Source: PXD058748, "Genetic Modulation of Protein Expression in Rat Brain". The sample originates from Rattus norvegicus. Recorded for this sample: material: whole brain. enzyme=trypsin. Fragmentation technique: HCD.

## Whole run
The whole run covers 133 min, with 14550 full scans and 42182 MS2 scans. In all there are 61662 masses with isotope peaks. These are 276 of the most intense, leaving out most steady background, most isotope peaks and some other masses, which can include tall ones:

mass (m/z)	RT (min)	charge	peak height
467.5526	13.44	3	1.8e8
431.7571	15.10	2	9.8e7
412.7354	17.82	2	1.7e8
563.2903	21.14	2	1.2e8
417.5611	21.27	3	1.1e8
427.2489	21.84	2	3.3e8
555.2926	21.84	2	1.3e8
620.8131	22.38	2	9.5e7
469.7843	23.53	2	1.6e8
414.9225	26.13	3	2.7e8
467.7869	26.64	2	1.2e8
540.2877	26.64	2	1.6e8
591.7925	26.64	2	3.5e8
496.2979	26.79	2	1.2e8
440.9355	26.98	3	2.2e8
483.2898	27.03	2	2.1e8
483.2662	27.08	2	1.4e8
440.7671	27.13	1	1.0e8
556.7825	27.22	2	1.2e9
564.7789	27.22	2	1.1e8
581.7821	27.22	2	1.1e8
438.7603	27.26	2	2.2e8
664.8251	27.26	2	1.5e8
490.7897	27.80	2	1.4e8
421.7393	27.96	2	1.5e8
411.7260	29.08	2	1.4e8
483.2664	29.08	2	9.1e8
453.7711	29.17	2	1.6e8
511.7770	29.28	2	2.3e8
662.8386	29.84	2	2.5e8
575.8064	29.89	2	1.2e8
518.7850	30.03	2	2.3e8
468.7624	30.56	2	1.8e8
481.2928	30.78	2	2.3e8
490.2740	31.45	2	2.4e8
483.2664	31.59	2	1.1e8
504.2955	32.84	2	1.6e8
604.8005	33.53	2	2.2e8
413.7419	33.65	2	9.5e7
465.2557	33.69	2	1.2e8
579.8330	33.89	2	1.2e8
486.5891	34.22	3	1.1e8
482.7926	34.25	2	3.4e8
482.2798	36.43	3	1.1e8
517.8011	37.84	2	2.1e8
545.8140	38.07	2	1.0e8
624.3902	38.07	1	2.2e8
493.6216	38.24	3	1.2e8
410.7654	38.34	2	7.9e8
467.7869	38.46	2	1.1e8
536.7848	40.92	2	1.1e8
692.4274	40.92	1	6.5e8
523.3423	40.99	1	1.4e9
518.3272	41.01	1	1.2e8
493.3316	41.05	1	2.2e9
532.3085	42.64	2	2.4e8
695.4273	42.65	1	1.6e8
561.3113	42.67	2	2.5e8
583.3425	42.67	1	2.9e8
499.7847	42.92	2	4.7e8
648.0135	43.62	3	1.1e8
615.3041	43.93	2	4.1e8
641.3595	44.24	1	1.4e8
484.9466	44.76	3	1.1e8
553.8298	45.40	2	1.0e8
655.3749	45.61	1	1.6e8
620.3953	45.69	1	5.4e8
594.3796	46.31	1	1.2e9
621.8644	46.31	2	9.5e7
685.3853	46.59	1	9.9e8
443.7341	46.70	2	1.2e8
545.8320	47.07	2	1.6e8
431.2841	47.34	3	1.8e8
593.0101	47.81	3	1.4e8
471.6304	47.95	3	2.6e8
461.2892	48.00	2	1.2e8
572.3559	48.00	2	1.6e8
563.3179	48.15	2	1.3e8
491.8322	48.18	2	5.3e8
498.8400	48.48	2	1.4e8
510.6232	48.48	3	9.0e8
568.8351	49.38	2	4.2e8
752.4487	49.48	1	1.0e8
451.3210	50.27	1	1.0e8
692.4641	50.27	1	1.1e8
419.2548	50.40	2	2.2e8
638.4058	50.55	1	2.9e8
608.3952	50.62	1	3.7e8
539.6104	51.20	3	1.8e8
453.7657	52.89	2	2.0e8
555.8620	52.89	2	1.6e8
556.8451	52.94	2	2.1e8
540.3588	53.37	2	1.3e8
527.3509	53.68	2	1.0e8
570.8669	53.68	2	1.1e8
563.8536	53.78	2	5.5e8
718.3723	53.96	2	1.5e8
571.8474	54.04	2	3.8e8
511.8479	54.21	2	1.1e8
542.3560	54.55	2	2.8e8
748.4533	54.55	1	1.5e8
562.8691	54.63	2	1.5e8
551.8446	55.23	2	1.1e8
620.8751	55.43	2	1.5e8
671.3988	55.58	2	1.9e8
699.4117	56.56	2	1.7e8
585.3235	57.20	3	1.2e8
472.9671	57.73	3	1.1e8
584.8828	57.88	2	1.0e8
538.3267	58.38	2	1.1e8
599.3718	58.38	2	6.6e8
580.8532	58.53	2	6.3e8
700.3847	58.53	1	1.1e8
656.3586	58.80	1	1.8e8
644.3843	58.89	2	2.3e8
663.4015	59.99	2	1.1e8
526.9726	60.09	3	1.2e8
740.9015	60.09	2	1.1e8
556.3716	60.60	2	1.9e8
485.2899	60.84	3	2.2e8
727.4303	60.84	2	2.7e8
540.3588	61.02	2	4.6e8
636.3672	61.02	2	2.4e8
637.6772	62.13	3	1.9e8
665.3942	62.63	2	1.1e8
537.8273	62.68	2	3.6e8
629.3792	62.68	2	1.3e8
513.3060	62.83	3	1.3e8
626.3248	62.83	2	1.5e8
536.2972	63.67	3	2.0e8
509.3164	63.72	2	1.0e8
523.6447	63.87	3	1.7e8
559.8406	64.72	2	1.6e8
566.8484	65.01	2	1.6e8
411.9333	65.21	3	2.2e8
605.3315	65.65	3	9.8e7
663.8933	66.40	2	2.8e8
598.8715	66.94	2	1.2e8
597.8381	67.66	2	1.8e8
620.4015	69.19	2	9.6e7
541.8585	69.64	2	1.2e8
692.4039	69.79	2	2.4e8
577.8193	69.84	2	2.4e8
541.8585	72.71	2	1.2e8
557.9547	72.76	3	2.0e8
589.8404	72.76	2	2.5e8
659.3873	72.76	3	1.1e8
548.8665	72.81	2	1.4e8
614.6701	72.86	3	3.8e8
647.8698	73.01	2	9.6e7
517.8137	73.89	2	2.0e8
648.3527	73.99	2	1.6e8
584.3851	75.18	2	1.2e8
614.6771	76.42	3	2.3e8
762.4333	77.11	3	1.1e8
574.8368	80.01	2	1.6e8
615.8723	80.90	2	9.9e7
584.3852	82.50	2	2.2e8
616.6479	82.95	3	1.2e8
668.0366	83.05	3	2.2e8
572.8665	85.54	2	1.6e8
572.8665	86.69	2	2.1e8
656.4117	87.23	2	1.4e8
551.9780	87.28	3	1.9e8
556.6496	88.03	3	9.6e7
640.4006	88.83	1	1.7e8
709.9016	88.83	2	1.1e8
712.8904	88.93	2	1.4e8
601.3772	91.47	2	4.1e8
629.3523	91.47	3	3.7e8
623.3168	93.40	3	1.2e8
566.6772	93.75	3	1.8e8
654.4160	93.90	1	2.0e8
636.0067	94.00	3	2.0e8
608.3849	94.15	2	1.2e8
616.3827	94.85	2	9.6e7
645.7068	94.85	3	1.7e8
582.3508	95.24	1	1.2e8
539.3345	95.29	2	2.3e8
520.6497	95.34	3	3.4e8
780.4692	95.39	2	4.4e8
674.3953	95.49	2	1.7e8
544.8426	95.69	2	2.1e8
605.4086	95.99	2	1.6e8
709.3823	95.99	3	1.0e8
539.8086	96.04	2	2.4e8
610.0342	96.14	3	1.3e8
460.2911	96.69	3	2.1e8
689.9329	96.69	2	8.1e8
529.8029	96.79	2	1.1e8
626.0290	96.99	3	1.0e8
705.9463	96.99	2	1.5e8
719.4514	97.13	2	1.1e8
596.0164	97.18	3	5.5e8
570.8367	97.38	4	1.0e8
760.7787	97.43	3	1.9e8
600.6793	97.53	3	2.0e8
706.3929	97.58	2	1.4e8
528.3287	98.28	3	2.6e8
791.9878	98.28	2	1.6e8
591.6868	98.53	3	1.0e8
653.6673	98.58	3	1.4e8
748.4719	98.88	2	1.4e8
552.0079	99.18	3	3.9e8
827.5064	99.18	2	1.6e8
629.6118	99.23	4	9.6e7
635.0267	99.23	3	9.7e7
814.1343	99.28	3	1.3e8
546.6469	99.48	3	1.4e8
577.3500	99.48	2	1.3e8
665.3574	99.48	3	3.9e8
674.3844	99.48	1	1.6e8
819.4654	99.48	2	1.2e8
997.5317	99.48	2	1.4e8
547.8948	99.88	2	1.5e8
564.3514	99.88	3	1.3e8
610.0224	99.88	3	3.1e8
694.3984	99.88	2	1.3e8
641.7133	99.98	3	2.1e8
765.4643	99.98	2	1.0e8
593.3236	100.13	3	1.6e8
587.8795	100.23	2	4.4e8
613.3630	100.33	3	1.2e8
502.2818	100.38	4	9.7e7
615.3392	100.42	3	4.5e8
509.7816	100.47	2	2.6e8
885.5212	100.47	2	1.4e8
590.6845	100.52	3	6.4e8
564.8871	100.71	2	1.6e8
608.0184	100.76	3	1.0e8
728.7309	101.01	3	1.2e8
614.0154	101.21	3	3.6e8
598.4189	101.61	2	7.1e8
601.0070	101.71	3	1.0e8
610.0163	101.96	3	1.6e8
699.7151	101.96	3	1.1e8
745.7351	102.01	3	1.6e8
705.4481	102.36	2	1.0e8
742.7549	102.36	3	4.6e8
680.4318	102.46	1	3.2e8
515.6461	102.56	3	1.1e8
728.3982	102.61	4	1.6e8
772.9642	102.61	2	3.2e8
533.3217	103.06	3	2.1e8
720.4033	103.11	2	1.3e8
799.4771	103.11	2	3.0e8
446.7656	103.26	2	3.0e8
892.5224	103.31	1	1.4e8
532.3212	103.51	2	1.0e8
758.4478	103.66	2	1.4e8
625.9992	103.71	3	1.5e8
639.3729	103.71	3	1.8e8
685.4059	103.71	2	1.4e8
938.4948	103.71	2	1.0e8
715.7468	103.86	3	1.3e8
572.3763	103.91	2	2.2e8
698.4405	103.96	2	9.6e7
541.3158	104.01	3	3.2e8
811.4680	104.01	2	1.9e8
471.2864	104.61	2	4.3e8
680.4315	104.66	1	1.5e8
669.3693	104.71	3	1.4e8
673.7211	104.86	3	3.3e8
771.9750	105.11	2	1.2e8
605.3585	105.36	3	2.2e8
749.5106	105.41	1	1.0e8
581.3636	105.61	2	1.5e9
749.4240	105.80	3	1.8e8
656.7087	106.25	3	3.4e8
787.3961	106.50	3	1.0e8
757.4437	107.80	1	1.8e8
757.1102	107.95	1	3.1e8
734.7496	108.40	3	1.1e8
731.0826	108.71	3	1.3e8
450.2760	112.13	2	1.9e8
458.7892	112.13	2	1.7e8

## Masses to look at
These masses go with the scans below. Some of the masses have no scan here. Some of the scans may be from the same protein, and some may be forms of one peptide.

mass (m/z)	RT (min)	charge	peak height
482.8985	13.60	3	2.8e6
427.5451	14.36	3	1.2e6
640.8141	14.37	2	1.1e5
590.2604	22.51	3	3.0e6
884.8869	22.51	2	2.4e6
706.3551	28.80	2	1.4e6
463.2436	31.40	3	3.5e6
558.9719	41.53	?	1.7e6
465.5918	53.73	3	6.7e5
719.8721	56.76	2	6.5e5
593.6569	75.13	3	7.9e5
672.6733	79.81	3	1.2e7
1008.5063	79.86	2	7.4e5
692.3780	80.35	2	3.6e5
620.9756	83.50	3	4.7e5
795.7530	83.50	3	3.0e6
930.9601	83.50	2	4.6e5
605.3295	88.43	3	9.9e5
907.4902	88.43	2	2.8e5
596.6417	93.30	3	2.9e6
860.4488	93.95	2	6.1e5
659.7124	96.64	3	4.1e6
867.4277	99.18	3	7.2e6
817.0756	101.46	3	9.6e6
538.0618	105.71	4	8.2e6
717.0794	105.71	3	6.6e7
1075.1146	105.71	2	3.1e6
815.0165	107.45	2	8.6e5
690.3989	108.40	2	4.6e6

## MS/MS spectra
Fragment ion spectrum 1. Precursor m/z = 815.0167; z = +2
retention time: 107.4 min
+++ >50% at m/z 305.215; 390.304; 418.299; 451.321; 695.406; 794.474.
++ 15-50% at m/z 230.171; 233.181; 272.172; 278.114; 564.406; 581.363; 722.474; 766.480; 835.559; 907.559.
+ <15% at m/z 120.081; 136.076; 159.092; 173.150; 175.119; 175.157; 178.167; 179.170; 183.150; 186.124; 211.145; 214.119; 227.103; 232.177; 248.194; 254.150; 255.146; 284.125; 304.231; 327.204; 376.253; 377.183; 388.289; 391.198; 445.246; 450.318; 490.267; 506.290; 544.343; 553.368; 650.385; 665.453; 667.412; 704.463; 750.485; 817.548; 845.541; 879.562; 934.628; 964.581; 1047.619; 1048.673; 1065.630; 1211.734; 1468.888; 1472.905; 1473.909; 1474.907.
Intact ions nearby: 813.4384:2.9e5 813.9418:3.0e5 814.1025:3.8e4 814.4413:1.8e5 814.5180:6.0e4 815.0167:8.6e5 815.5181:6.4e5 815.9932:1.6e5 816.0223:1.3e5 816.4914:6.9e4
Matches:
1. (+304.21)-IYNVIGTLK(+304.21) - very strong, 99%
From: Glutamate carboxypeptidase 2 (Folh1, P70627)
Peak assignments: {"136.076": "Y immonium", "186.124": "internal-NV-28", "214.119": "internal-NV", "278.114": "internal-YN", "305.215": "cleaved tag", "327.204": "internal-NVI", "377.183": "internal-YNV", "390.304": "a1", "418.299": "b1", "451.321": "y1", "490.267": "internal-YNVI", "553.368": "a2", "564.406": "y2", "581.363": "b2", "665.453": "y3", "667.412": "a3", "695.406": "b3", "704.463": "y4-18", "722.474": "y4", "766.480": "a4", "794.474": "b4", "817.548": "y5-18", "835.559": "y5", "879.562": "a5", "907.559": "b5", "934.628": "y6", "964.581": "b6", "1047.619": "b7-18", "1048.673": "y7", "1065.630": "b7", "1211.734": "y8"}

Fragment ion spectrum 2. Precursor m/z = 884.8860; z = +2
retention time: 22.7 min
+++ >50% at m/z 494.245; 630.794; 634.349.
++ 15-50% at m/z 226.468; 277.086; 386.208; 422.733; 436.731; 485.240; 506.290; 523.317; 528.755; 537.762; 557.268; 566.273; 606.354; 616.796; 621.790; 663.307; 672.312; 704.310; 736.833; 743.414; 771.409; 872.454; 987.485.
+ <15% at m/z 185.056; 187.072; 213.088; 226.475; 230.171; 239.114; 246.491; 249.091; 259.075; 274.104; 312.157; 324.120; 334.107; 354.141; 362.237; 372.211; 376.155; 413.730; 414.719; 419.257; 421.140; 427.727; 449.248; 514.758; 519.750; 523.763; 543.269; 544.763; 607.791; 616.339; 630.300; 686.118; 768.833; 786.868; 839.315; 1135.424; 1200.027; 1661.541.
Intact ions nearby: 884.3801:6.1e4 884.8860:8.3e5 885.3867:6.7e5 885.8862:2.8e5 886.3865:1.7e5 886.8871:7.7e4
Matches:
1. (+304.21)-GGSQHTDSGEM(+15.99)EVD - very strong, 99%
From: Heat shock 70 kDa protein 4L (Hspa4l, F7F2F3)
Peak assignments: {"187.072": "internal-GE", "239.114": "internal-HT", "249.091": "internal-EM(+15.99)-28", "259.075": "internal-EM(+15.99)-18", "274.104": "internal-SGE", "277.086": "internal-EM(+15.99)", "334.107": "internal-GEM(+15.99)", "354.141": "internal-HTD", "362.237": "b1", "376.155": "internal-M(+15.99)EV", "419.257": "b2", "421.140": "internal-SGEM(+15.99)", "485.240": "b7-18^2", "494.245": "b7^2", "506.290": "b3", "528.755": "b8-18^2", "537.762": "b8^2", "557.268": "b9-18^2", "566.273": "b9^2", "606.354": "a4", "616.339": "b4-18", "621.790": "b10-18^2", "630.794": "b10^2", "634.349": "b4", "704.310": "b11^2", "743.414": "a5", "768.833": "b12^2", "771.409": "b5", "872.454": "b6", "987.485": "b7", "1135.424": "y10"}

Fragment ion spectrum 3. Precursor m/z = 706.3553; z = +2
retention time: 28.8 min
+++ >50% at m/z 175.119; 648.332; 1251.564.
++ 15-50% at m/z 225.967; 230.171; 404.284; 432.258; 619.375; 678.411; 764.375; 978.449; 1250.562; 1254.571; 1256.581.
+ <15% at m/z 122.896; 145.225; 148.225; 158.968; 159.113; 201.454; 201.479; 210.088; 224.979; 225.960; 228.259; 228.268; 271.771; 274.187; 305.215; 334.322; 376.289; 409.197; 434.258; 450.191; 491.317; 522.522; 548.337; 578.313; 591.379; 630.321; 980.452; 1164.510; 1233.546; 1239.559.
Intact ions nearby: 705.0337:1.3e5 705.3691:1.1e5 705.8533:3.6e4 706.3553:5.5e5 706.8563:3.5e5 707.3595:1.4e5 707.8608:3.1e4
Matches:
1. (+304.21)-EGSADSEASVR - very strong, 99%
From: Cingulin (Cgn, A0ABK0LBY8)
Peak assignments: {"175.119": "y1", "274.187": "y2", "305.215": "cleaved tag", "432.258": "y4", "434.258": "b1", "578.313": "b3", "630.321": "y6-18", "648.332": "y6", "764.375": "b5", "978.449": "y10", "980.452": "b7"}

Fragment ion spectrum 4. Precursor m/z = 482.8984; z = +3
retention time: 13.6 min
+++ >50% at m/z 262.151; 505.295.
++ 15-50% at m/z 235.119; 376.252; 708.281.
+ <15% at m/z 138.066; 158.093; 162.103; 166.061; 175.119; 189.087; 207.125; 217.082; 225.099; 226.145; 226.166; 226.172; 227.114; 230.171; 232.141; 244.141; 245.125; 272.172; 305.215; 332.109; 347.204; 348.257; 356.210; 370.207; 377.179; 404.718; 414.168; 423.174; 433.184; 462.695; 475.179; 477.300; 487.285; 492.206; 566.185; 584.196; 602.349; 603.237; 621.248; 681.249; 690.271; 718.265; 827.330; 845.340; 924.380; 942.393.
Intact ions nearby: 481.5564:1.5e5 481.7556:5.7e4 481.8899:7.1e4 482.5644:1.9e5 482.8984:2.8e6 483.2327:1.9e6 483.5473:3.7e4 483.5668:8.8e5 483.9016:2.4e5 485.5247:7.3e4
Matches:
1. (+304.21)-AEPHSEDDSR - very strong, 99%
From: Sterile alpha motif domain-containing protein 14 (Samd14, Q5BJU3)
Peak assignments: {"158.093": "y1-17", "175.119": "y1", "189.087": "internal-SE-28", "207.125": "internal-PH-28", "217.082": "internal-SE", "225.099": "internal-HS", "235.119": "internal-PH", "244.141": "y2-18", "245.125": "y2-17", "262.151": "y2", "305.215": "cleaved tag", "332.109": "internal-SED", "348.257": "a1", "370.207": "b4^2", "376.252": "b1", "377.179": "y3", "404.718": "b5-18^2", "414.168": "y7-18^2", "423.174": "y7^2", "462.695": "y8-18^2", "475.179": "y4-17", "477.300": "a2", "487.285": "b2-18", "492.206": "y4", "505.295": "b2", "602.349": "b3", "603.237": "y5-18", "621.248": "y5", "681.249": "internal-PHSEDD", "690.271": "y6-18", "708.281": "y6", "827.330": "y7-18", "845.340": "y7", "924.380": "y8-18", "942.393": "y8"}

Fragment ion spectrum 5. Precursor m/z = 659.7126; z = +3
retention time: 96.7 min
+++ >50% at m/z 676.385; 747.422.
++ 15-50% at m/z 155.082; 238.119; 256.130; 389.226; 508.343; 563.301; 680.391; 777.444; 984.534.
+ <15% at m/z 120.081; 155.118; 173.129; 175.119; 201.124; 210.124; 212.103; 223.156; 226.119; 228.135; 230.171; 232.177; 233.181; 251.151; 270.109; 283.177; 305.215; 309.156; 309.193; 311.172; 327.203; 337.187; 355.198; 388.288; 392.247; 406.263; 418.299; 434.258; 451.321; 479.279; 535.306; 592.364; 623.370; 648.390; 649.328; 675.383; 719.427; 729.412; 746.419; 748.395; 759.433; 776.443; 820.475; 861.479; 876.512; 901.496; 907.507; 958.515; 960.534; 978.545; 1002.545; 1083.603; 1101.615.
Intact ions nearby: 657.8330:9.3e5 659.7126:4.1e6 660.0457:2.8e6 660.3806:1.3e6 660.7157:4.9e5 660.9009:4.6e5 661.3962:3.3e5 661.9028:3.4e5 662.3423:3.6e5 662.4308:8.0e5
Matches:
1. (+304.21)-EEIAPGTVVPGDGK(+304.21) - very strong, 99%
From: Eukaryotic translation initiation factor 4E nuclear import factor 1 (Eif4enif1, A0A8I6A9M0)
Peak assignments: {"155.082": "internal-PG", "173.129": "internal-TV-28", "201.124": "internal-TV", "226.119": "internal-APG", "238.119": "internal-PGT-18", "256.130": "internal-PGT", "270.109": "internal-PGD", "305.215": "cleaved tag", "355.198": "internal-PGTV", "389.226": "y5^2", "406.263": "a1", "434.258": "b1", "451.321": "y1", "508.343": "y2", "535.306": "a2", "563.301": "b2", "623.370": "y3", "648.390": "a3", "676.385": "b3", "680.391": "y4", "719.427": "a4", "729.412": "b4-18", "747.422": "b4", "759.433": "y5-18", "777.444": "y5", "876.512": "y6", "901.496": "b6", "984.534": "b7-18", "1002.545": "b7", "1083.603": "b8-18", "1101.615": "b8"}

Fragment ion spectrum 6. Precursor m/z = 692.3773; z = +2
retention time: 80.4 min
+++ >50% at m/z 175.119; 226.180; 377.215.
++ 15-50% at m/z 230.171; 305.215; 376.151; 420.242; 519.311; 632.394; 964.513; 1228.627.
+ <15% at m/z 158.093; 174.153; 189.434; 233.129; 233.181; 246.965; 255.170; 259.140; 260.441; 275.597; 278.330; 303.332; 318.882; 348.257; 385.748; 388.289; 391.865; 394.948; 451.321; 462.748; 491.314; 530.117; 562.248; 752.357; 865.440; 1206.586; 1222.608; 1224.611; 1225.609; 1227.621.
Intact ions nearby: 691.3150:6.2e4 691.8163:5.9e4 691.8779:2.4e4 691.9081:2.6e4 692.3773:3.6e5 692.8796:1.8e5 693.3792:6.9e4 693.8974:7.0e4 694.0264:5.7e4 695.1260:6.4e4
Matches:
1. (+304.21)-DVLPYDTTR - very strong, 98%
From: protein-tyrosine-phosphatase (Ptpn3, A0ABK0L0K4)
Peak assignments: {"158.093": "y1-17", "175.119": "y1", "259.140": "y2-17", "305.215": "cleaved tag", "376.151": "internal-PYD", "377.215": "y3", "420.242": "b1", "491.314": "a2", "519.311": "b2", "632.394": "b3", "752.357": "y6", "865.440": "y7", "964.513": "y8"}

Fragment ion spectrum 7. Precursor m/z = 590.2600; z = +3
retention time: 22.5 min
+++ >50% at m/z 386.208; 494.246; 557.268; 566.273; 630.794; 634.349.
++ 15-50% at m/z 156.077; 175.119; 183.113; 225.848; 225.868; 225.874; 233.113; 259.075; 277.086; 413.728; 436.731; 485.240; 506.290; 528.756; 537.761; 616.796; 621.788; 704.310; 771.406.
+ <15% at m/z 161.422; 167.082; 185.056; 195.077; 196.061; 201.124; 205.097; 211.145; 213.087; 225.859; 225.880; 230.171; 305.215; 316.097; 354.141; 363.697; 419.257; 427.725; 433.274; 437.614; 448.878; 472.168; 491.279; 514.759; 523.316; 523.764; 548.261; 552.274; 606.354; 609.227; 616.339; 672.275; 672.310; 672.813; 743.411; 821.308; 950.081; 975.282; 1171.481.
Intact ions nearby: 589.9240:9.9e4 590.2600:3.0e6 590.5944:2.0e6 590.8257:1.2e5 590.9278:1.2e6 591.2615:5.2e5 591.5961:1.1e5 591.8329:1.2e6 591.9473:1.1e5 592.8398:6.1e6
Same neutral mass as scan 2, at another charge and at about the same time. Recurring here: that scan's b3, b4, b5, b7^2, b8^2, b9^2, b10^2 and b11^2.
Matches:
1. (+304.21)-GGSQHTDSGEM(+15.99)EVD - very strong, 99%
From: Heat shock 70 kDa protein 4L (Hspa4l, F7F2F3)
Peak assignments: {"233.113": "y2", "259.075": "internal-EM(+15.99)-18", "277.086": "internal-EM(+15.99)", "305.215": "cleaved tag", "354.141": "internal-HTD", "386.208": "b5^2", "419.257": "b2", "427.725": "b6-18^2", "436.731": "b6^2", "485.240": "b7-18^2", "494.246": "b7^2", "506.290": "b3", "528.756": "b8-18^2", "537.761": "b8^2", "557.268": "b9-18^2", "566.273": "b9^2", "606.354": "a4", "616.339": "b4-18", "621.788": "b10-18^2", "630.794": "b10^2", "634.349": "b4", "704.310": "b11^2", "743.411": "a5", "771.406": "b5"}

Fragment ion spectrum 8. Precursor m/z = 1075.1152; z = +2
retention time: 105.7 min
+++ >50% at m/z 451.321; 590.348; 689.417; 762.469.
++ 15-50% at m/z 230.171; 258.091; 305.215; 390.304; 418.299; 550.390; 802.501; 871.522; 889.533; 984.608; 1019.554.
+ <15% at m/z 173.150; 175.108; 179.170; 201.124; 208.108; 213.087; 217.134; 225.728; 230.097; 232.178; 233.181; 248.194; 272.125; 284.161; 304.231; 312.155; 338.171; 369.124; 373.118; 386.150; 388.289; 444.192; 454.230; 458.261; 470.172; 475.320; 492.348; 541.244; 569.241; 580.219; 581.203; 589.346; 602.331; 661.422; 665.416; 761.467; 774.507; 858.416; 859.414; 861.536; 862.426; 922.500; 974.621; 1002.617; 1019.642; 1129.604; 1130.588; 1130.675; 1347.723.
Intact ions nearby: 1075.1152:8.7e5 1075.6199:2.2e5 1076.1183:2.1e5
Matches:
1. (+304.21)-LGDVISIQPC(+57.02)PDVK(+304.21) - very strong, 99%
From: Transitional endoplasmic reticulum ATPase (Vcp, P46462)
Peak assignments: {"201.124": "internal-IS", "213.087": "internal-PD", "230.097": "internal-PC(+57.02)-28", "258.091": "internal-PC(+57.02)", "272.125": "internal-GDV", "305.215": "cleaved tag", "312.155": "internal-PDV", "373.118": "internal-C(+57.02)PD", "386.150": "internal-QPC(+57.02)", "390.304": "a1", "418.299": "b1", "451.321": "y1", "470.172": "internal-PC(+57.02)PD", "475.320": "b2", "550.390": "y2", "569.241": "internal-PC(+57.02)PDV", "590.348": "b3", "661.422": "a4", "665.416": "y3", "689.417": "b4", "762.469": "y4", "774.507": "a5", "802.501": "b5", "861.536": "a6", "871.522": "b6-18", "889.533": "b6", "922.500": "y5", "974.621": "a7", "984.608": "b7-18", "1002.617": "b7", "1019.554": "y6", "1129.604": "y7-18", "1130.588": "y7-17", "1130.675": "b8", "1347.723": "y9"}

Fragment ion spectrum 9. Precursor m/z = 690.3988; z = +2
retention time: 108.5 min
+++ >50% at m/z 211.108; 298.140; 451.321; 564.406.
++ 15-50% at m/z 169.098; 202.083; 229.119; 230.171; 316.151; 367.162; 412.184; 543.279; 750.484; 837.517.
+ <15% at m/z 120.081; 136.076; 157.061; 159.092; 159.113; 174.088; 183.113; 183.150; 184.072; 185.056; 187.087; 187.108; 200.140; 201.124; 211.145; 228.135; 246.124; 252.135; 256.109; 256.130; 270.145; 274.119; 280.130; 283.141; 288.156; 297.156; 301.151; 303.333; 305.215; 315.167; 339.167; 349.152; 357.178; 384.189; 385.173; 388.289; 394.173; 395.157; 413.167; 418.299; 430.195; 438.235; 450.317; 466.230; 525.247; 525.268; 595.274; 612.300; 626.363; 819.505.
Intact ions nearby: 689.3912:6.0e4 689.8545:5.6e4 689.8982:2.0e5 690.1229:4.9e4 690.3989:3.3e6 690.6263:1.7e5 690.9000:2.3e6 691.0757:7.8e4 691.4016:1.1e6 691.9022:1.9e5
Matches:
1. (+42.01)-SVSNLSWLK(+304.21) - very strong, 99%
From: Oxidation resistance protein 1 (Oxr1, A0A0G2K7Y2)
Peak assignments: {"159.092": "W immonium", "159.113": "internal-VS-28", "169.098": "internal-VS-18", "174.088": "internal-SN-28", "184.072": "internal-SN-18", "187.108": "internal-VS", "200.140": "internal-NL-28", "201.124": "a2", "202.083": "internal-SN", "211.108": "b2-18", "228.135": "internal-NL", "229.119": "b2", "246.124": "internal-SW-28", "256.109": "internal-SW-18", "274.119": "internal-SW", "283.141": "internal-VSN-18", "288.156": "a3", "297.156": "internal-SNL-18", "298.140": "b3-18", "301.151": "internal-VSN", "305.215": "cleaved tag", "315.167": "internal-SNL", "316.151": "b3", "412.184": "b4-18", "413.167": "b4-17", "430.195": "b4", "451.321": "y1", "525.268": "b5-18", "543.279": "b5", "564.406": "y2", "612.300": "b6-18", "750.484": "y3", "819.505": "y4-18", "837.517": "y4"}

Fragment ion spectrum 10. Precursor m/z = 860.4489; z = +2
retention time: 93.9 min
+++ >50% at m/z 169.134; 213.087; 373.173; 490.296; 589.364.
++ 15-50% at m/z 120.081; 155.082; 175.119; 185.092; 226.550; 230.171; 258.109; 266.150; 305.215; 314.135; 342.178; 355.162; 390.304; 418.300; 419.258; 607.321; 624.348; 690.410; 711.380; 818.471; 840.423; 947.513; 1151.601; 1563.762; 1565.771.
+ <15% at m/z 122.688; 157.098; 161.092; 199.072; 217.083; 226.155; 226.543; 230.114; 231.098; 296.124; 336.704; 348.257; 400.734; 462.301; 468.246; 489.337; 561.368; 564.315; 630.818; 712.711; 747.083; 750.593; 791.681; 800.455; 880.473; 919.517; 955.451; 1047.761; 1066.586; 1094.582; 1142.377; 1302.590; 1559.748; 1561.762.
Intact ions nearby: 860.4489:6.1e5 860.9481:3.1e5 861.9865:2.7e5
Matches:
1. (+304.21)-LAFEDESPPAPSR - very strong, 99%
From: Glutamate receptor ionotropic, NMDA 2D (Grin2d, Q62645)
Peak assignments: {"120.081": "F immonium", "175.119": "y1", "266.150": "internal-PPA", "296.124": "internal-ESP-18", "305.215": "cleaved tag", "314.135": "internal-ESP", "342.178": "y3-17", "390.304": "a1", "418.300": "b1", "489.337": "b2", "607.321": "y6-17", "624.348": "y6", "711.380": "y7", "840.423": "y8", "880.473": "b5", "955.451": "y9", "1302.590": "y12"}

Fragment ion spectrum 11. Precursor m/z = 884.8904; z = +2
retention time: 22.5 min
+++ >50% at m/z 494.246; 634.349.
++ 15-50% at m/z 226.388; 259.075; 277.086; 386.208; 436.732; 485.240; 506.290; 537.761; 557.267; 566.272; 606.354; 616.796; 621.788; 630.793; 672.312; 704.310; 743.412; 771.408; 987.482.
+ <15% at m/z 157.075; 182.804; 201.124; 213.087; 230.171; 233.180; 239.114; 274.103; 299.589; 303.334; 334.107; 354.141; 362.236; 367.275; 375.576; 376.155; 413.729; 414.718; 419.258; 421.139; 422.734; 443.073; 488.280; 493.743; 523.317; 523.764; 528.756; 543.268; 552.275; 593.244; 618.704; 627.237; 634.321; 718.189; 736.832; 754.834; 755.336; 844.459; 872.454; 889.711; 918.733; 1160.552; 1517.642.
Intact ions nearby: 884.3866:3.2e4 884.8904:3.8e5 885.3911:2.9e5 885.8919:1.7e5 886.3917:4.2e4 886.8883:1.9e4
The same neutral mass as scan 7, in a different charge state and at about the same time. Shared peaks include that scan's b3, b4, b5, b7^2, b8^2, b9^2, b10^2 and b11^2.
Matches:
1. (+304.21)-GGSQHTDSGEM(+15.99)EVD - very strong, 99%
From: Heat shock 70 kDa protein 4L (Hspa4l, F7F2F3)
Peak assignments: {"239.114": "internal-HT", "259.075": "internal-EM(+15.99)-18", "274.103": "internal-SGE", "277.086": "internal-EM(+15.99)", "334.107": "internal-GEM(+15.99)", "354.141": "internal-HTD", "362.236": "b1", "376.155": "internal-M(+15.99)EV", "419.258": "b2", "421.139": "internal-SGEM(+15.99)", "485.240": "b7-18^2", "488.280": "b3-18", "494.246": "b7^2", "506.290": "b3", "528.756": "b8-18^2", "537.761": "b8^2", "557.267": "b9-18^2", "566.272": "b9^2", "606.354": "a4", "621.788": "b10-18^2", "630.793": "b10^2", "634.349": "b4", "704.310": "b11^2", "743.412": "a5", "771.408": "b5", "844.459": "a6", "872.454": "b6", "987.482": "b7"}

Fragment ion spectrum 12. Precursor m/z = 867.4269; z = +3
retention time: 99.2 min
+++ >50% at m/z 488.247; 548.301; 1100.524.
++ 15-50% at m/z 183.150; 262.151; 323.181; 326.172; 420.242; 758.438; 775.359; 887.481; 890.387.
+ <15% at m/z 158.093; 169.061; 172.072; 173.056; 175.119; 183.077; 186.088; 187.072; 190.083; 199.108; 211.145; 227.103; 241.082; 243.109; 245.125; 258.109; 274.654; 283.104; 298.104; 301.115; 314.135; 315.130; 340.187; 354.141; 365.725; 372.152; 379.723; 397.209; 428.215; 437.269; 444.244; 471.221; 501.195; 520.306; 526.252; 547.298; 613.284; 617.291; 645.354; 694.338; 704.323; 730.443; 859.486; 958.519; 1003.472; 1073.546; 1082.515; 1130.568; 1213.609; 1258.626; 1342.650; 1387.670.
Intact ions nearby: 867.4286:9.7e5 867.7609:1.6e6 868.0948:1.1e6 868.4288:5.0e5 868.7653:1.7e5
Matches:
1. (+304.21)-DQPLEADGQELPLDASEPESR - very strong, 99%
From: Calcium/calmodulin-dependent protein kinase kinase 2 (Camkk2, O88831)
Peak assignments: {"158.093": "y1-17", "173.056": "internal-DG", "175.119": "y1", "183.150": "internal-PL-28", "186.088": "internal-GQ", "187.072": "internal-AD", "199.108": "internal-EP-28", "211.145": "internal-PL", "227.103": "internal-EP", "245.125": "y2-17", "258.109": "internal-QE", "262.151": "y2", "301.115": "internal-DGQ", "314.135": "internal-SEP", "315.130": "internal-GQE", "326.172": "internal-PLD", "340.187": "internal-PLE", "372.152": "internal-ADGQ", "397.209": "internal-PLDA", "420.242": "b1", "428.215": "internal-GQEL", "471.221": "y4-17", "488.247": "y4", "520.306": "a2", "526.252": "internal-PLEAD", "548.301": "b2", "613.284": "internal-PLDASE", "617.291": "y5", "645.354": "b3", "704.323": "y6", "730.443": "a4", "758.438": "b4", "775.359": "y7", "859.486": "a5", "887.481": "b5", "890.387": "y8", "958.519": "b6", "1003.472": "y9", "1073.546": "b7", "1082.515": "y10-18", "1100.524": "y10", "1130.568": "b8", "1213.609": "y11", "1258.626": "b9", "1342.650": "y12", "1387.670": "b10"}

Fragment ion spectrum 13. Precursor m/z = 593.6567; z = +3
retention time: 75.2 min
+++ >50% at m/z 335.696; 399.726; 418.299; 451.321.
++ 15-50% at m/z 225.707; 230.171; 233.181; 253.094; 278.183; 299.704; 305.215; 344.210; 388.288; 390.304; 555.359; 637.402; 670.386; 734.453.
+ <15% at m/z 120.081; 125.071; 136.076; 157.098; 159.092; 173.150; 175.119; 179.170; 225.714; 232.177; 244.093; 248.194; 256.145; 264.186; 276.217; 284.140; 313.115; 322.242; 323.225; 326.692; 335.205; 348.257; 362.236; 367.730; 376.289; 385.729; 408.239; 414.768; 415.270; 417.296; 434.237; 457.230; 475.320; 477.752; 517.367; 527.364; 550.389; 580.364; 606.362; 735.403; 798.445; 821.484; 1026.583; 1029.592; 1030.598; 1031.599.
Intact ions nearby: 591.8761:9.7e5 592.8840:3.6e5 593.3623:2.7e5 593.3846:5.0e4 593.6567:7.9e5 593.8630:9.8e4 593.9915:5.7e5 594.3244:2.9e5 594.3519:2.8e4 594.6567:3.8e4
Matches:
1. (+304.21)-LHDQC(+57.02)SPWK(+304.21) - very strong, 99%
From: Folate receptor 1 (Adult), isoform CRA_b (Folr1, A6I6X2)
Peak assignments: {"159.092": "W immonium", "244.093": "internal-DQ", "253.094": "internal-HD", "256.145": "internal-PW-28", "278.183": "b2^2", "284.140": "internal-PW", "305.215": "cleaved tag", "326.692": "b3-18^2", "335.696": "b3^2", "367.730": "y3^2", "390.304": "a1", "399.726": "b4^2", "418.299": "b1", "451.321": "y1", "527.364": "a2", "555.359": "b2", "637.402": "y2", "670.386": "b3", "734.453": "y3", "798.445": "b4", "821.484": "y4"}

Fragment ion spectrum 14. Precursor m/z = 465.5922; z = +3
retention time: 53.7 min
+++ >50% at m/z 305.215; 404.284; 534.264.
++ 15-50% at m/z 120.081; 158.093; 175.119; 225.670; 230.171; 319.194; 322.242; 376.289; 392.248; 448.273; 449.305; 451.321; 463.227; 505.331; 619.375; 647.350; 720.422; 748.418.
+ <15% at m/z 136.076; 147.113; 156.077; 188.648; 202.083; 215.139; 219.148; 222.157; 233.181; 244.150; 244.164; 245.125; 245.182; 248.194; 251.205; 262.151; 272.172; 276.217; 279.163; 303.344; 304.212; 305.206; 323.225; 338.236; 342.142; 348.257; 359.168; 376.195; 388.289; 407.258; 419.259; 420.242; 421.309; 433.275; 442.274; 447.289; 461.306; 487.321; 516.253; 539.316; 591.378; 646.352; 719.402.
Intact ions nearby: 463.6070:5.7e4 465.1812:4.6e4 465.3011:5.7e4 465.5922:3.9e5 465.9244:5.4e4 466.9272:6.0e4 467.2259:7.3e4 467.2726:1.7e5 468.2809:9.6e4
Matches:
1. (+304.21)-VTNEIASNSR - very strong, 99%
From: DNA repair endonuclease XPF (Ercc4, D3ZT95)
Peak assignments: {"158.093": "y1-17", "175.119": "y1", "202.083": "internal-SN", "245.125": "y2-17", "262.151": "y2", "305.215": "cleaved tag", "359.168": "y3-17", "376.195": "y3", "376.289": "a1", "404.284": "b1", "463.227": "y4", "487.321": "b2-18", "505.331": "b2", "516.253": "y5-18", "534.264": "y5", "591.378": "a3", "619.375": "b3", "647.350": "y6", "720.422": "a4", "748.418": "b4"}

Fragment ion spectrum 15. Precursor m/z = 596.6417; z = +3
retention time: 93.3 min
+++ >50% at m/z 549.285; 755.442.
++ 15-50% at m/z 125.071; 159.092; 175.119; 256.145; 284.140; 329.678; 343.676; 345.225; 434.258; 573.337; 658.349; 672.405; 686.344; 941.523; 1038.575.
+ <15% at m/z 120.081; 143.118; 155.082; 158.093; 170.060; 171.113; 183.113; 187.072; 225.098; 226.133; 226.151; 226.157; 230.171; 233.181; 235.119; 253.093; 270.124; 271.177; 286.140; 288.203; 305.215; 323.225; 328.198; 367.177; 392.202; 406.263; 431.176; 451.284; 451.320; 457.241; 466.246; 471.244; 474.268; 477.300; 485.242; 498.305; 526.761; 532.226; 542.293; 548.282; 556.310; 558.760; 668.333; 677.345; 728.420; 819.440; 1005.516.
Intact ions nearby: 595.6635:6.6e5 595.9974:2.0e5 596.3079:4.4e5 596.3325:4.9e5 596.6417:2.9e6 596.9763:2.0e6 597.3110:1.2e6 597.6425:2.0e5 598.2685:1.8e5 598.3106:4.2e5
Matches:
1. (+304.21)-EDHPWM(+15.99)VVEGIR - very strong, 99%
From: Fibronectin type III and SPRY domain-containing protein 1 (Fsd1, A0A9K3Y875)
Peak assignments: {"143.118": "internal-GI-28", "158.093": "y1-17", "159.092": "W immonium", "171.113": "internal-GI", "175.119": "y1", "187.072": "internal-EG", "225.098": "internal-DH-28", "235.119": "internal-HP", "253.093": "internal-DH", "256.145": "internal-PW-28", "271.177": "y2-17", "284.140": "internal-PW", "286.140": "internal-VEG", "288.203": "y2", "305.215": "cleaved tag", "328.198": "y3-17", "343.676": "b3^2", "345.225": "y3", "392.202": "b4^2", "406.263": "a1", "431.176": "internal-PWM(+15.99)", "434.258": "b1", "457.241": "y4-17", "474.268": "y4", "485.242": "b5^2", "549.285": "b2", "556.310": "y5-17", "558.760": "b6^2", "573.337": "y5", "658.349": "a3", "668.333": "b3-18", "672.405": "y6", "686.344": "b3", "755.442": "y7-64", "819.440": "y7", "941.523": "y8-64", "1005.516": "y8", "1038.575": "y9-64"}

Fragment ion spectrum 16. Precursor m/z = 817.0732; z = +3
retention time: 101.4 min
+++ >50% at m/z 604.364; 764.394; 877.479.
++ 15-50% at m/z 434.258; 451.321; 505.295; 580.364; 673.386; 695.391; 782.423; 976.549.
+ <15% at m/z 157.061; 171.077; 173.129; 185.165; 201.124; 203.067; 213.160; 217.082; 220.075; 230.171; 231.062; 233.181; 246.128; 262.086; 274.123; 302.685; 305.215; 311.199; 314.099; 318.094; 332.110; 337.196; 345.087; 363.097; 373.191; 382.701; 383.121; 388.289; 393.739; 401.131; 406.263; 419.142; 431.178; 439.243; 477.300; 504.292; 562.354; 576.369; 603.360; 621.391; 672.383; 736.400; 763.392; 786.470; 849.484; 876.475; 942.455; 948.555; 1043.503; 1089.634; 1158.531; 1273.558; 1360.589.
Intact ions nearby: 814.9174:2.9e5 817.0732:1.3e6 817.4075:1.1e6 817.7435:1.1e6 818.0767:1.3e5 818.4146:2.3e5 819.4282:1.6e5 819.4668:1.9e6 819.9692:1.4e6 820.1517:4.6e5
Matches:
1. (+304.21)-EAVC(+57.02)IVLSDDTC(+57.02)SDEK(+304.21) - very strong, 99%
From: Transitional endoplasmic reticulum ATPase (Vcp, P46462)
Peak assignments: {"173.129": "internal-LS-28", "185.165": "internal-IV-28", "201.124": "internal-LS", "203.067": "internal-SD", "213.160": "internal-IV", "217.082": "internal-DT", "231.062": "internal-DD", "246.128": "internal-C(+57.02)I-28", "262.086": "internal-TC(+57.02)", "274.123": "internal-C(+57.02)I", "305.215": "cleaved tag", "314.099": "internal-DDT-18", "318.094": "internal-SDD", "332.110": "internal-DDT", "345.087": "internal-C(+57.02)SD-18", "363.097": "internal-C(+57.02)SD", "373.191": "internal-VC(+57.02)I", "406.263": "a1", "419.142": "internal-SDDT", "431.178": "internal-LSDD", "434.258": "b1", "451.321": "y1", "477.300": "a2", "505.295": "b2", "562.354": "y2-18", "576.369": "a3", "580.364": "y2", "604.364": "b3", "695.391": "y3", "736.400": "a4", "764.394": "b4", "782.423": "y4", "849.484": "a5", "877.479": "b5", "942.455": "y5", "948.555": "a6", "976.549": "b6", "1043.503": "y6", "1089.634": "b7", "1158.531": "y7", "1273.558": "y8", "1360.589": "y9"}

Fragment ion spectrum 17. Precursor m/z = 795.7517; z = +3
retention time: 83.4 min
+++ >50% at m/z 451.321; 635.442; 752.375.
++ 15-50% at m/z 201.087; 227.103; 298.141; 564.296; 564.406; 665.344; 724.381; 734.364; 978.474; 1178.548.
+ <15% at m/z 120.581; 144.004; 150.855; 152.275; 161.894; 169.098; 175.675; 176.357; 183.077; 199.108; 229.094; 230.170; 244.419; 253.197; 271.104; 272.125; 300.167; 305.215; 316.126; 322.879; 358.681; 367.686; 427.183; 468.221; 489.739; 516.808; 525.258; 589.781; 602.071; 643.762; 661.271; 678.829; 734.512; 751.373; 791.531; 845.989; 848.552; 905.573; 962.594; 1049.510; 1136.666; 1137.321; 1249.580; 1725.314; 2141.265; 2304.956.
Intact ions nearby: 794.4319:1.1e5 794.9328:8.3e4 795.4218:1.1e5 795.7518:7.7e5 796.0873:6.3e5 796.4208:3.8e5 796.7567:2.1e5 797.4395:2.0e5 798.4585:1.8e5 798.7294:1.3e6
Matches:
1. (+304.21)-GSDTSPEAEASSGGGGVALK(+304.21) - very strong, 99%
From: Large neutral amino acids transporter small subunit 2 (Slc7a8, Q9WVR6)
Peak assignments: {"183.077": "internal-EA-18", "199.108": "internal-PE-28", "201.087": "internal-EA", "227.103": "internal-PE", "229.094": "internal-GGGG", "272.125": "internal-AEA", "298.141": "internal-PEA", "305.215": "cleaved tag", "427.183": "internal-PEAE", "451.321": "y1", "516.808": "y9-17^2", "564.296": "b3", "564.406": "y2", "635.442": "y3", "665.344": "b4", "724.381": "a5", "734.364": "b5-18", "734.512": "y4", "752.375": "b5", "791.531": "y5", "848.552": "y6", "905.573": "y7", "962.594": "y8", "978.474": "b7", "1049.510": "b8", "1136.666": "y10", "1178.548": "b9", "1249.580": "b10"}

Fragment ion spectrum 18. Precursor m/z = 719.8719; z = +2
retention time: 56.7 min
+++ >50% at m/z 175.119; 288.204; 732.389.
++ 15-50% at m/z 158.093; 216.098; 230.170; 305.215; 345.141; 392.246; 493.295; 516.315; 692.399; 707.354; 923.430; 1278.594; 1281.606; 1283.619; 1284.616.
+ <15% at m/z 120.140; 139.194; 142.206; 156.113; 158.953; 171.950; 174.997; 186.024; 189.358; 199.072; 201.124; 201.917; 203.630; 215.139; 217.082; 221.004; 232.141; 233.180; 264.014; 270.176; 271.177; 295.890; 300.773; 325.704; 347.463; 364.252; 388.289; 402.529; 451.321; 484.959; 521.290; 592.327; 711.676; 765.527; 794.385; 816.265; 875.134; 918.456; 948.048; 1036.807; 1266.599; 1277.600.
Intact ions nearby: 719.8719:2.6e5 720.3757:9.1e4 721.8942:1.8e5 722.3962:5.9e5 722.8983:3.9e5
Matches:
1. (+304.21)-SEADSEVELR - very strong, 99%
From: PDZ domain-containing protein 2 (Pdzd2, Q9QZR8)
Peak assignments: {"158.093": "y1-17", "175.119": "y1", "199.072": "internal-SE-18", "217.082": "internal-SE", "271.177": "y2-17", "288.204": "y2", "305.215": "cleaved tag", "364.252": "a1", "392.246": "b1", "493.295": "a2", "516.315": "y4", "521.290": "b2", "592.327": "b3", "707.354": "b4", "732.389": "y6", "794.385": "b5", "918.456": "y8", "923.430": "b6"}

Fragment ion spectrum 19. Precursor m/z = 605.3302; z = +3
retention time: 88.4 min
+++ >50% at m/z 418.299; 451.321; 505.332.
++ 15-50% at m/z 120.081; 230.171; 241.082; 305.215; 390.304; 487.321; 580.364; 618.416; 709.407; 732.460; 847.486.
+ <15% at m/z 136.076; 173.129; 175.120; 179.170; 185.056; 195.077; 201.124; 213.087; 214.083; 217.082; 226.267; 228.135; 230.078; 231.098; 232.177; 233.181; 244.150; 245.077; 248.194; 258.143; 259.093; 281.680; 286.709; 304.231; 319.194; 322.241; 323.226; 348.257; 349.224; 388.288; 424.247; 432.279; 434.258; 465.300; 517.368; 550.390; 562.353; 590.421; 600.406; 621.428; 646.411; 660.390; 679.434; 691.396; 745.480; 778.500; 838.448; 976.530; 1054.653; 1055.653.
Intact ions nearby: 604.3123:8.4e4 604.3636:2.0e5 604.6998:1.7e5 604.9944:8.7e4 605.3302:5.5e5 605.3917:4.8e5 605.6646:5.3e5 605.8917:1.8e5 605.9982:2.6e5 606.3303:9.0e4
Matches:
1. (+304.21)-ISLNDEEEEK(+304.21) - very strong, 99%
From: Adhesion G protein-coupled receptor B3 (Adgrb3, D4A831)
Peak assignments: {"173.129": "internal-SL-28", "201.124": "internal-SL", "217.082": "internal-DE-28", "228.135": "internal-LN", "230.078": "internal-ND", "231.098": "internal-EE-28", "241.082": "internal-EE-18", "245.077": "internal-DE", "259.093": "internal-EE", "281.680": "y2-18^2", "305.215": "cleaved tag", "390.304": "a1", "418.299": "b1", "451.321": "y1", "487.321": "b2-18", "505.332": "b2", "562.353": "y2-18", "580.364": "y2", "590.421": "a3", "600.406": "b3-18", "618.416": "b3", "691.396": "y3-18", "709.407": "y3", "732.460": "b4", "838.448": "y4", "847.486": "b5", "976.530": "b6"}

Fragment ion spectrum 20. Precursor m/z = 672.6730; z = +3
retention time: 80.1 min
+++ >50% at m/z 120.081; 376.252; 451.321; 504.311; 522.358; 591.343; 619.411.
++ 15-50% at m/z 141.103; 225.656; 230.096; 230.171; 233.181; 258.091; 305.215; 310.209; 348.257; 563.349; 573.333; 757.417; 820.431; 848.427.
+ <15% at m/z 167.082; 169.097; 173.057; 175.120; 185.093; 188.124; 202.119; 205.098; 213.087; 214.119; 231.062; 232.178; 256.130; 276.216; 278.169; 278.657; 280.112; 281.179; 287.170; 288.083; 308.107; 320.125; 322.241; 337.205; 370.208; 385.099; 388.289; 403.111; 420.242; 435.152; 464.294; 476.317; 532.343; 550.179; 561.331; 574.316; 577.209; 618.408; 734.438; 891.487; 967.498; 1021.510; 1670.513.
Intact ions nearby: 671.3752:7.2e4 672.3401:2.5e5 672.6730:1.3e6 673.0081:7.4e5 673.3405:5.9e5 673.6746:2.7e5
Matches:
1. (+304.21)-AQSPC(+57.02)FGDDDPAK(+304.21) - very strong, 99%
From: Secernin-1 (Scrn1, Q6AY84)
Peak assignments: {"120.081": "F immonium", "141.103": "internal-PA-28", "167.082": "internal-SP-18", "169.097": "internal-PA", "173.057": "internal-GD", "185.093": "internal-SP", "205.098": "internal-FG", "213.087": "internal-DP", "230.096": "internal-PC(+57.02)-28", "231.062": "internal-DD", "258.091": "internal-PC(+57.02)", "280.112": "internal-C(+57.02)F-28", "288.083": "internal-GDD", "305.215": "cleaved tag", "308.107": "internal-C(+57.02)F", "310.209": "y3^2", "320.125": "internal-FGD", "348.257": "a1", "376.252": "b1", "403.111": "internal-GDDD", "435.152": "internal-FGDD", "451.321": "y1", "476.317": "a2", "504.311": "b2", "522.358": "y2", "563.349": "a3", "573.333": "b3-18", "574.316": "b3-17", "577.209": "internal-PC(+57.02)FGD", "591.343": "b3", "619.411": "y3", "734.438": "y4", "820.431": "a5", "848.427": "b5", "1021.510": "y7"}

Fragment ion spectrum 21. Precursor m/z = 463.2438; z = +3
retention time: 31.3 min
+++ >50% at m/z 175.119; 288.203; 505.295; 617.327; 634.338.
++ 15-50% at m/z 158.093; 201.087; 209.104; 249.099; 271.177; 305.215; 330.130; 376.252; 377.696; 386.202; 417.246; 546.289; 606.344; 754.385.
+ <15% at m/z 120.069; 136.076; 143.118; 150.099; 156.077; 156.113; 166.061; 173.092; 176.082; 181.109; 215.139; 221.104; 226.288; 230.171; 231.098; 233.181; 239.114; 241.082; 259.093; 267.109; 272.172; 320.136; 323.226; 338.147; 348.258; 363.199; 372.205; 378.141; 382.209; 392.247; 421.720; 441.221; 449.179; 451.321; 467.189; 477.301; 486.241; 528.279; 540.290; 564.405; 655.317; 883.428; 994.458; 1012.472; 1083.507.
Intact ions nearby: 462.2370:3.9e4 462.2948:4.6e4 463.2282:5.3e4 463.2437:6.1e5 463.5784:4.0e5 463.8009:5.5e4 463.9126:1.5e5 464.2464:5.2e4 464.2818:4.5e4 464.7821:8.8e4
Matches:
1. (+304.21)-AEEHAEELR - very strong, 99%
From: B box and SPRY domain-containing protein (Bspry, Q6P6S3)
Peak assignments: {"158.093": "y1-17", "173.092": "internal-AE-28", "175.119": "y1", "181.109": "internal-HA-28", "201.087": "internal-AE", "209.104": "internal-HA", "231.098": "internal-EE-28", "239.114": "internal-EH-28", "241.082": "internal-EE-18", "249.099": "internal-EH-18", "259.093": "internal-EE", "267.109": "internal-EH", "271.177": "y2-17", "288.203": "y2", "305.215": "cleaved tag", "320.136": "internal-EHA-18", "330.130": "internal-AEE", "338.147": "internal-EHA", "348.258": "a1", "376.252": "b1", "377.696": "y6^2", "386.202": "b4^2", "417.246": "y3", "421.720": "b5^2", "467.189": "internal-EEHA", "477.301": "a2", "486.241": "b6^2", "505.295": "b2", "528.279": "y4-18", "546.289": "y4", "606.344": "a3", "617.327": "y5", "634.338": "b3", "754.385": "y6", "883.428": "y7", "994.458": "y8-18", "1012.472": "y8"}

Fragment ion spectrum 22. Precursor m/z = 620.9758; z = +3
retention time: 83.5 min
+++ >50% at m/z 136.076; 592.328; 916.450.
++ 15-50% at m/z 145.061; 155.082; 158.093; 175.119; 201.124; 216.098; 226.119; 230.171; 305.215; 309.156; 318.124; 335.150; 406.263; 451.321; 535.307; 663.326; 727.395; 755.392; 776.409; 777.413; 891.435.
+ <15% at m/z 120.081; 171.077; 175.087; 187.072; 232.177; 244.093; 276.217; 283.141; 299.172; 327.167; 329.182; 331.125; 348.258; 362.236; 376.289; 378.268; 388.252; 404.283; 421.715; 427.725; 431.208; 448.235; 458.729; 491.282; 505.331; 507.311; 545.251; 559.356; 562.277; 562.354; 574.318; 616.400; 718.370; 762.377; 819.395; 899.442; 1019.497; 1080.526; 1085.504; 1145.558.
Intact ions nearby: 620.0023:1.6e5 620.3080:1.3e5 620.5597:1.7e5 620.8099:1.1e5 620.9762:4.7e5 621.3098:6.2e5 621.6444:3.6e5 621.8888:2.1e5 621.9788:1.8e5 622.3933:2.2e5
Matches:
1. (+304.21)-TEGYSGADITNIC(+57.02)R - very strong, 99%
From: Katanin p60 ATPase-containing subunit A-like 1 (Katnal1, Q5XIK7)
Peak assignments: {"136.076": "Y immonium", "145.061": "internal-SG", "158.093": "y1-17", "175.119": "y1", "187.072": "internal-EG", "216.098": "internal-TN", "244.093": "internal-GAD", "305.215": "cleaved tag", "318.124": "y2-17", "329.182": "internal-ITN", "331.125": "internal-SGAD", "335.150": "y2", "378.268": "a1", "406.263": "b1", "431.208": "y3-17", "448.235": "y3", "507.311": "a2", "535.307": "b2", "545.251": "y4-17", "562.277": "y4", "574.318": "b3-18", "592.328": "b3", "663.326": "y5", "727.395": "a4", "755.392": "b4", "776.409": "y6", "891.435": "y7", "899.442": "b6", "1019.497": "y9", "1085.504": "b8"}

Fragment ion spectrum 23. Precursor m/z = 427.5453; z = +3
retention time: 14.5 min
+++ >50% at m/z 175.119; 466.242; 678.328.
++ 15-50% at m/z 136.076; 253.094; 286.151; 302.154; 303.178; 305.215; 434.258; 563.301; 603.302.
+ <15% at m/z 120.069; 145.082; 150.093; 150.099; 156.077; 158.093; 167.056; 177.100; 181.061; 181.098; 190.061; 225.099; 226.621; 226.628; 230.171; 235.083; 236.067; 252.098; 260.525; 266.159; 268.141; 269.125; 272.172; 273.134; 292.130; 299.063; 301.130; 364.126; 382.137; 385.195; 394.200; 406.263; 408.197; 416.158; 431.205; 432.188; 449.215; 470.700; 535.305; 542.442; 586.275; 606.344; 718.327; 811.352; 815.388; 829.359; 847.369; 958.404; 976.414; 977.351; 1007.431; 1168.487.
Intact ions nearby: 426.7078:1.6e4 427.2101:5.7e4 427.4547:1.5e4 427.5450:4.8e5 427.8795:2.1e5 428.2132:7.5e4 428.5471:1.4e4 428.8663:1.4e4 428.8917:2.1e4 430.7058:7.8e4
Matches:
1. (+304.21)-EEDHYQR - very strong, 99%
From: Rho-related BTB domain containing 2 (Rhobtb2, A0ABK0KXC8)
Peak assignments: {"136.076": "Y immonium", "158.093": "y1-17", "175.119": "y1", "225.099": "internal-DH-28", "253.094": "internal-DH", "273.134": "internal-HY-28", "286.151": "y2-17", "292.130": "internal-YQ", "301.130": "internal-HY", "302.154": "y4^2", "303.178": "y2", "305.215": "cleaved tag", "364.126": "internal-EDH-18", "382.137": "internal-EDH", "406.263": "a1", "408.197": "b4^2", "416.158": "internal-DHY", "434.258": "b1", "449.215": "y3-17", "466.242": "y3", "535.305": "a2", "563.301": "b2", "586.275": "y4-17", "603.302": "y4", "678.328": "b3", "718.327": "y5", "815.388": "b4", "829.359": "y6-18", "847.369": "y6"}

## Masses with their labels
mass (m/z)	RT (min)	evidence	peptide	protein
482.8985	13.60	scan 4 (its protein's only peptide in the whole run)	(+304.21)-AEPHSEDDSR	Samd14 (rests on one peptide)
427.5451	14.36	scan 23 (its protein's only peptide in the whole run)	(+304.21)-EEDHYQR	Rhobtb2 (rests on one peptide)
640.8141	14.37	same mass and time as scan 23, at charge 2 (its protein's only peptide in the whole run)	(+304.21)-EEDHYQR	Rhobtb2 (rests on one peptide)
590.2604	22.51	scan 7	(+304.21)-GGSQHTDSGEM(+15.99)EVD	Hspa4l
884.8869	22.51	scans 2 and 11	(+304.21)-GGSQHTDSGEM(+15.99)EVD	Hspa4l
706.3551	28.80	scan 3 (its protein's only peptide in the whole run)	(+304.21)-EGSADSEASVR	Cgn (rests on one peptide)
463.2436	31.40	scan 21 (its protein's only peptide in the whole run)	(+304.21)-AEEHAEELR	Bspry (rests on one peptide)
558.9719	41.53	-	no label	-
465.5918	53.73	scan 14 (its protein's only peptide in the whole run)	(+304.21)-VTNEIASNSR	Ercc4 (rests on one peptide)
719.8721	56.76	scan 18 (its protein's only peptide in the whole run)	(+304.21)-SEADSEVELR	Pdzd2 (rests on one peptide)
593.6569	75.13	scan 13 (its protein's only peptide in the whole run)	(+304.21)-LHDQC(+57.02)SPWK(+304.21)	Folr1 (rests on one peptide)
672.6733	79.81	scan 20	(+304.21)-AQSPC(+57.02)FGDDDPAK(+304.21)	Scrn1
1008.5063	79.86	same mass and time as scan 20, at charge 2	(+304.21)-AQSPC(+57.02)FGDDDPAK(+304.21)	Scrn1
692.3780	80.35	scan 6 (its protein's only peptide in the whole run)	(+304.21)-DVLPYDTTR	Ptpn3 (rests on one peptide)
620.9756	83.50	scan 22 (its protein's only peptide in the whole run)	(+304.21)-TEGYSGADITNIC(+57.02)R	Katnal1 (rests on one peptide)
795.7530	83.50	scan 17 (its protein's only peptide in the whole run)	(+304.21)-GSDTSPEAEASSGGGGVALK(+304.21)	Slc7a8 (rests on one peptide)
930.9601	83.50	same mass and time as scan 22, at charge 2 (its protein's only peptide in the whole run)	(+304.21)-TEGYSGADITNIC(+57.02)R	Katnal1 (rests on one peptide)
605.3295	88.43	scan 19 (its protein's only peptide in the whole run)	(+304.21)-ISLNDEEEEK(+304.21)	Adgrb3 (rests on one peptide)
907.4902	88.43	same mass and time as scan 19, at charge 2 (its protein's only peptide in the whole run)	(+304.21)-ISLNDEEEEK(+304.21)	Adgrb3 (rests on one peptide)
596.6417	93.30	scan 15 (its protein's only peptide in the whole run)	(+304.21)-EDHPWM(+15.99)VVEGIR	Fsd1 (rests on one peptide)
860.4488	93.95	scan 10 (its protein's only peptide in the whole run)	(+304.21)-LAFEDESPPAPSR	Grin2d (rests on one peptide)
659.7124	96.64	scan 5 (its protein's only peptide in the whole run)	(+304.21)-EEIAPGTVVPGDGK(+304.21)	Eif4enif1 (rests on one peptide)
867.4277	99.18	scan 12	(+304.21)-DQPLEADGQELPLDASEPESR	Camkk2
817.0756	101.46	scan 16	(+304.21)-EAVC(+57.02)IVLSDDTC(+57.02)SDEK(+304.21)	Vcp
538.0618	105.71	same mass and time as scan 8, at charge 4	(+304.21)-LGDVISIQPC(+57.02)PDVK(+304.21)	Vcp
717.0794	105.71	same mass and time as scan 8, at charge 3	(+304.21)-LGDVISIQPC(+57.02)PDVK(+304.21)	Vcp
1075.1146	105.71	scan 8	(+304.21)-LGDVISIQPC(+57.02)PDVK(+304.21)	Vcp
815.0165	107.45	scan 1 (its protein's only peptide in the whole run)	(+304.21)-IYNVIGTLK(+304.21)	Folh1 (rests on one peptide)
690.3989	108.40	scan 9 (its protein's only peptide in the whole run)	(+42.01)-SVSNLSWLK(+304.21)	Oxr1 (rests on one peptide)

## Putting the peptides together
- Scans 8 and 16: 2 peptides of Transitional endoplasmic reticulum ATPase (Vcp, P46462). These scans cover residues 66-81 and 96-109 of its 806 residues.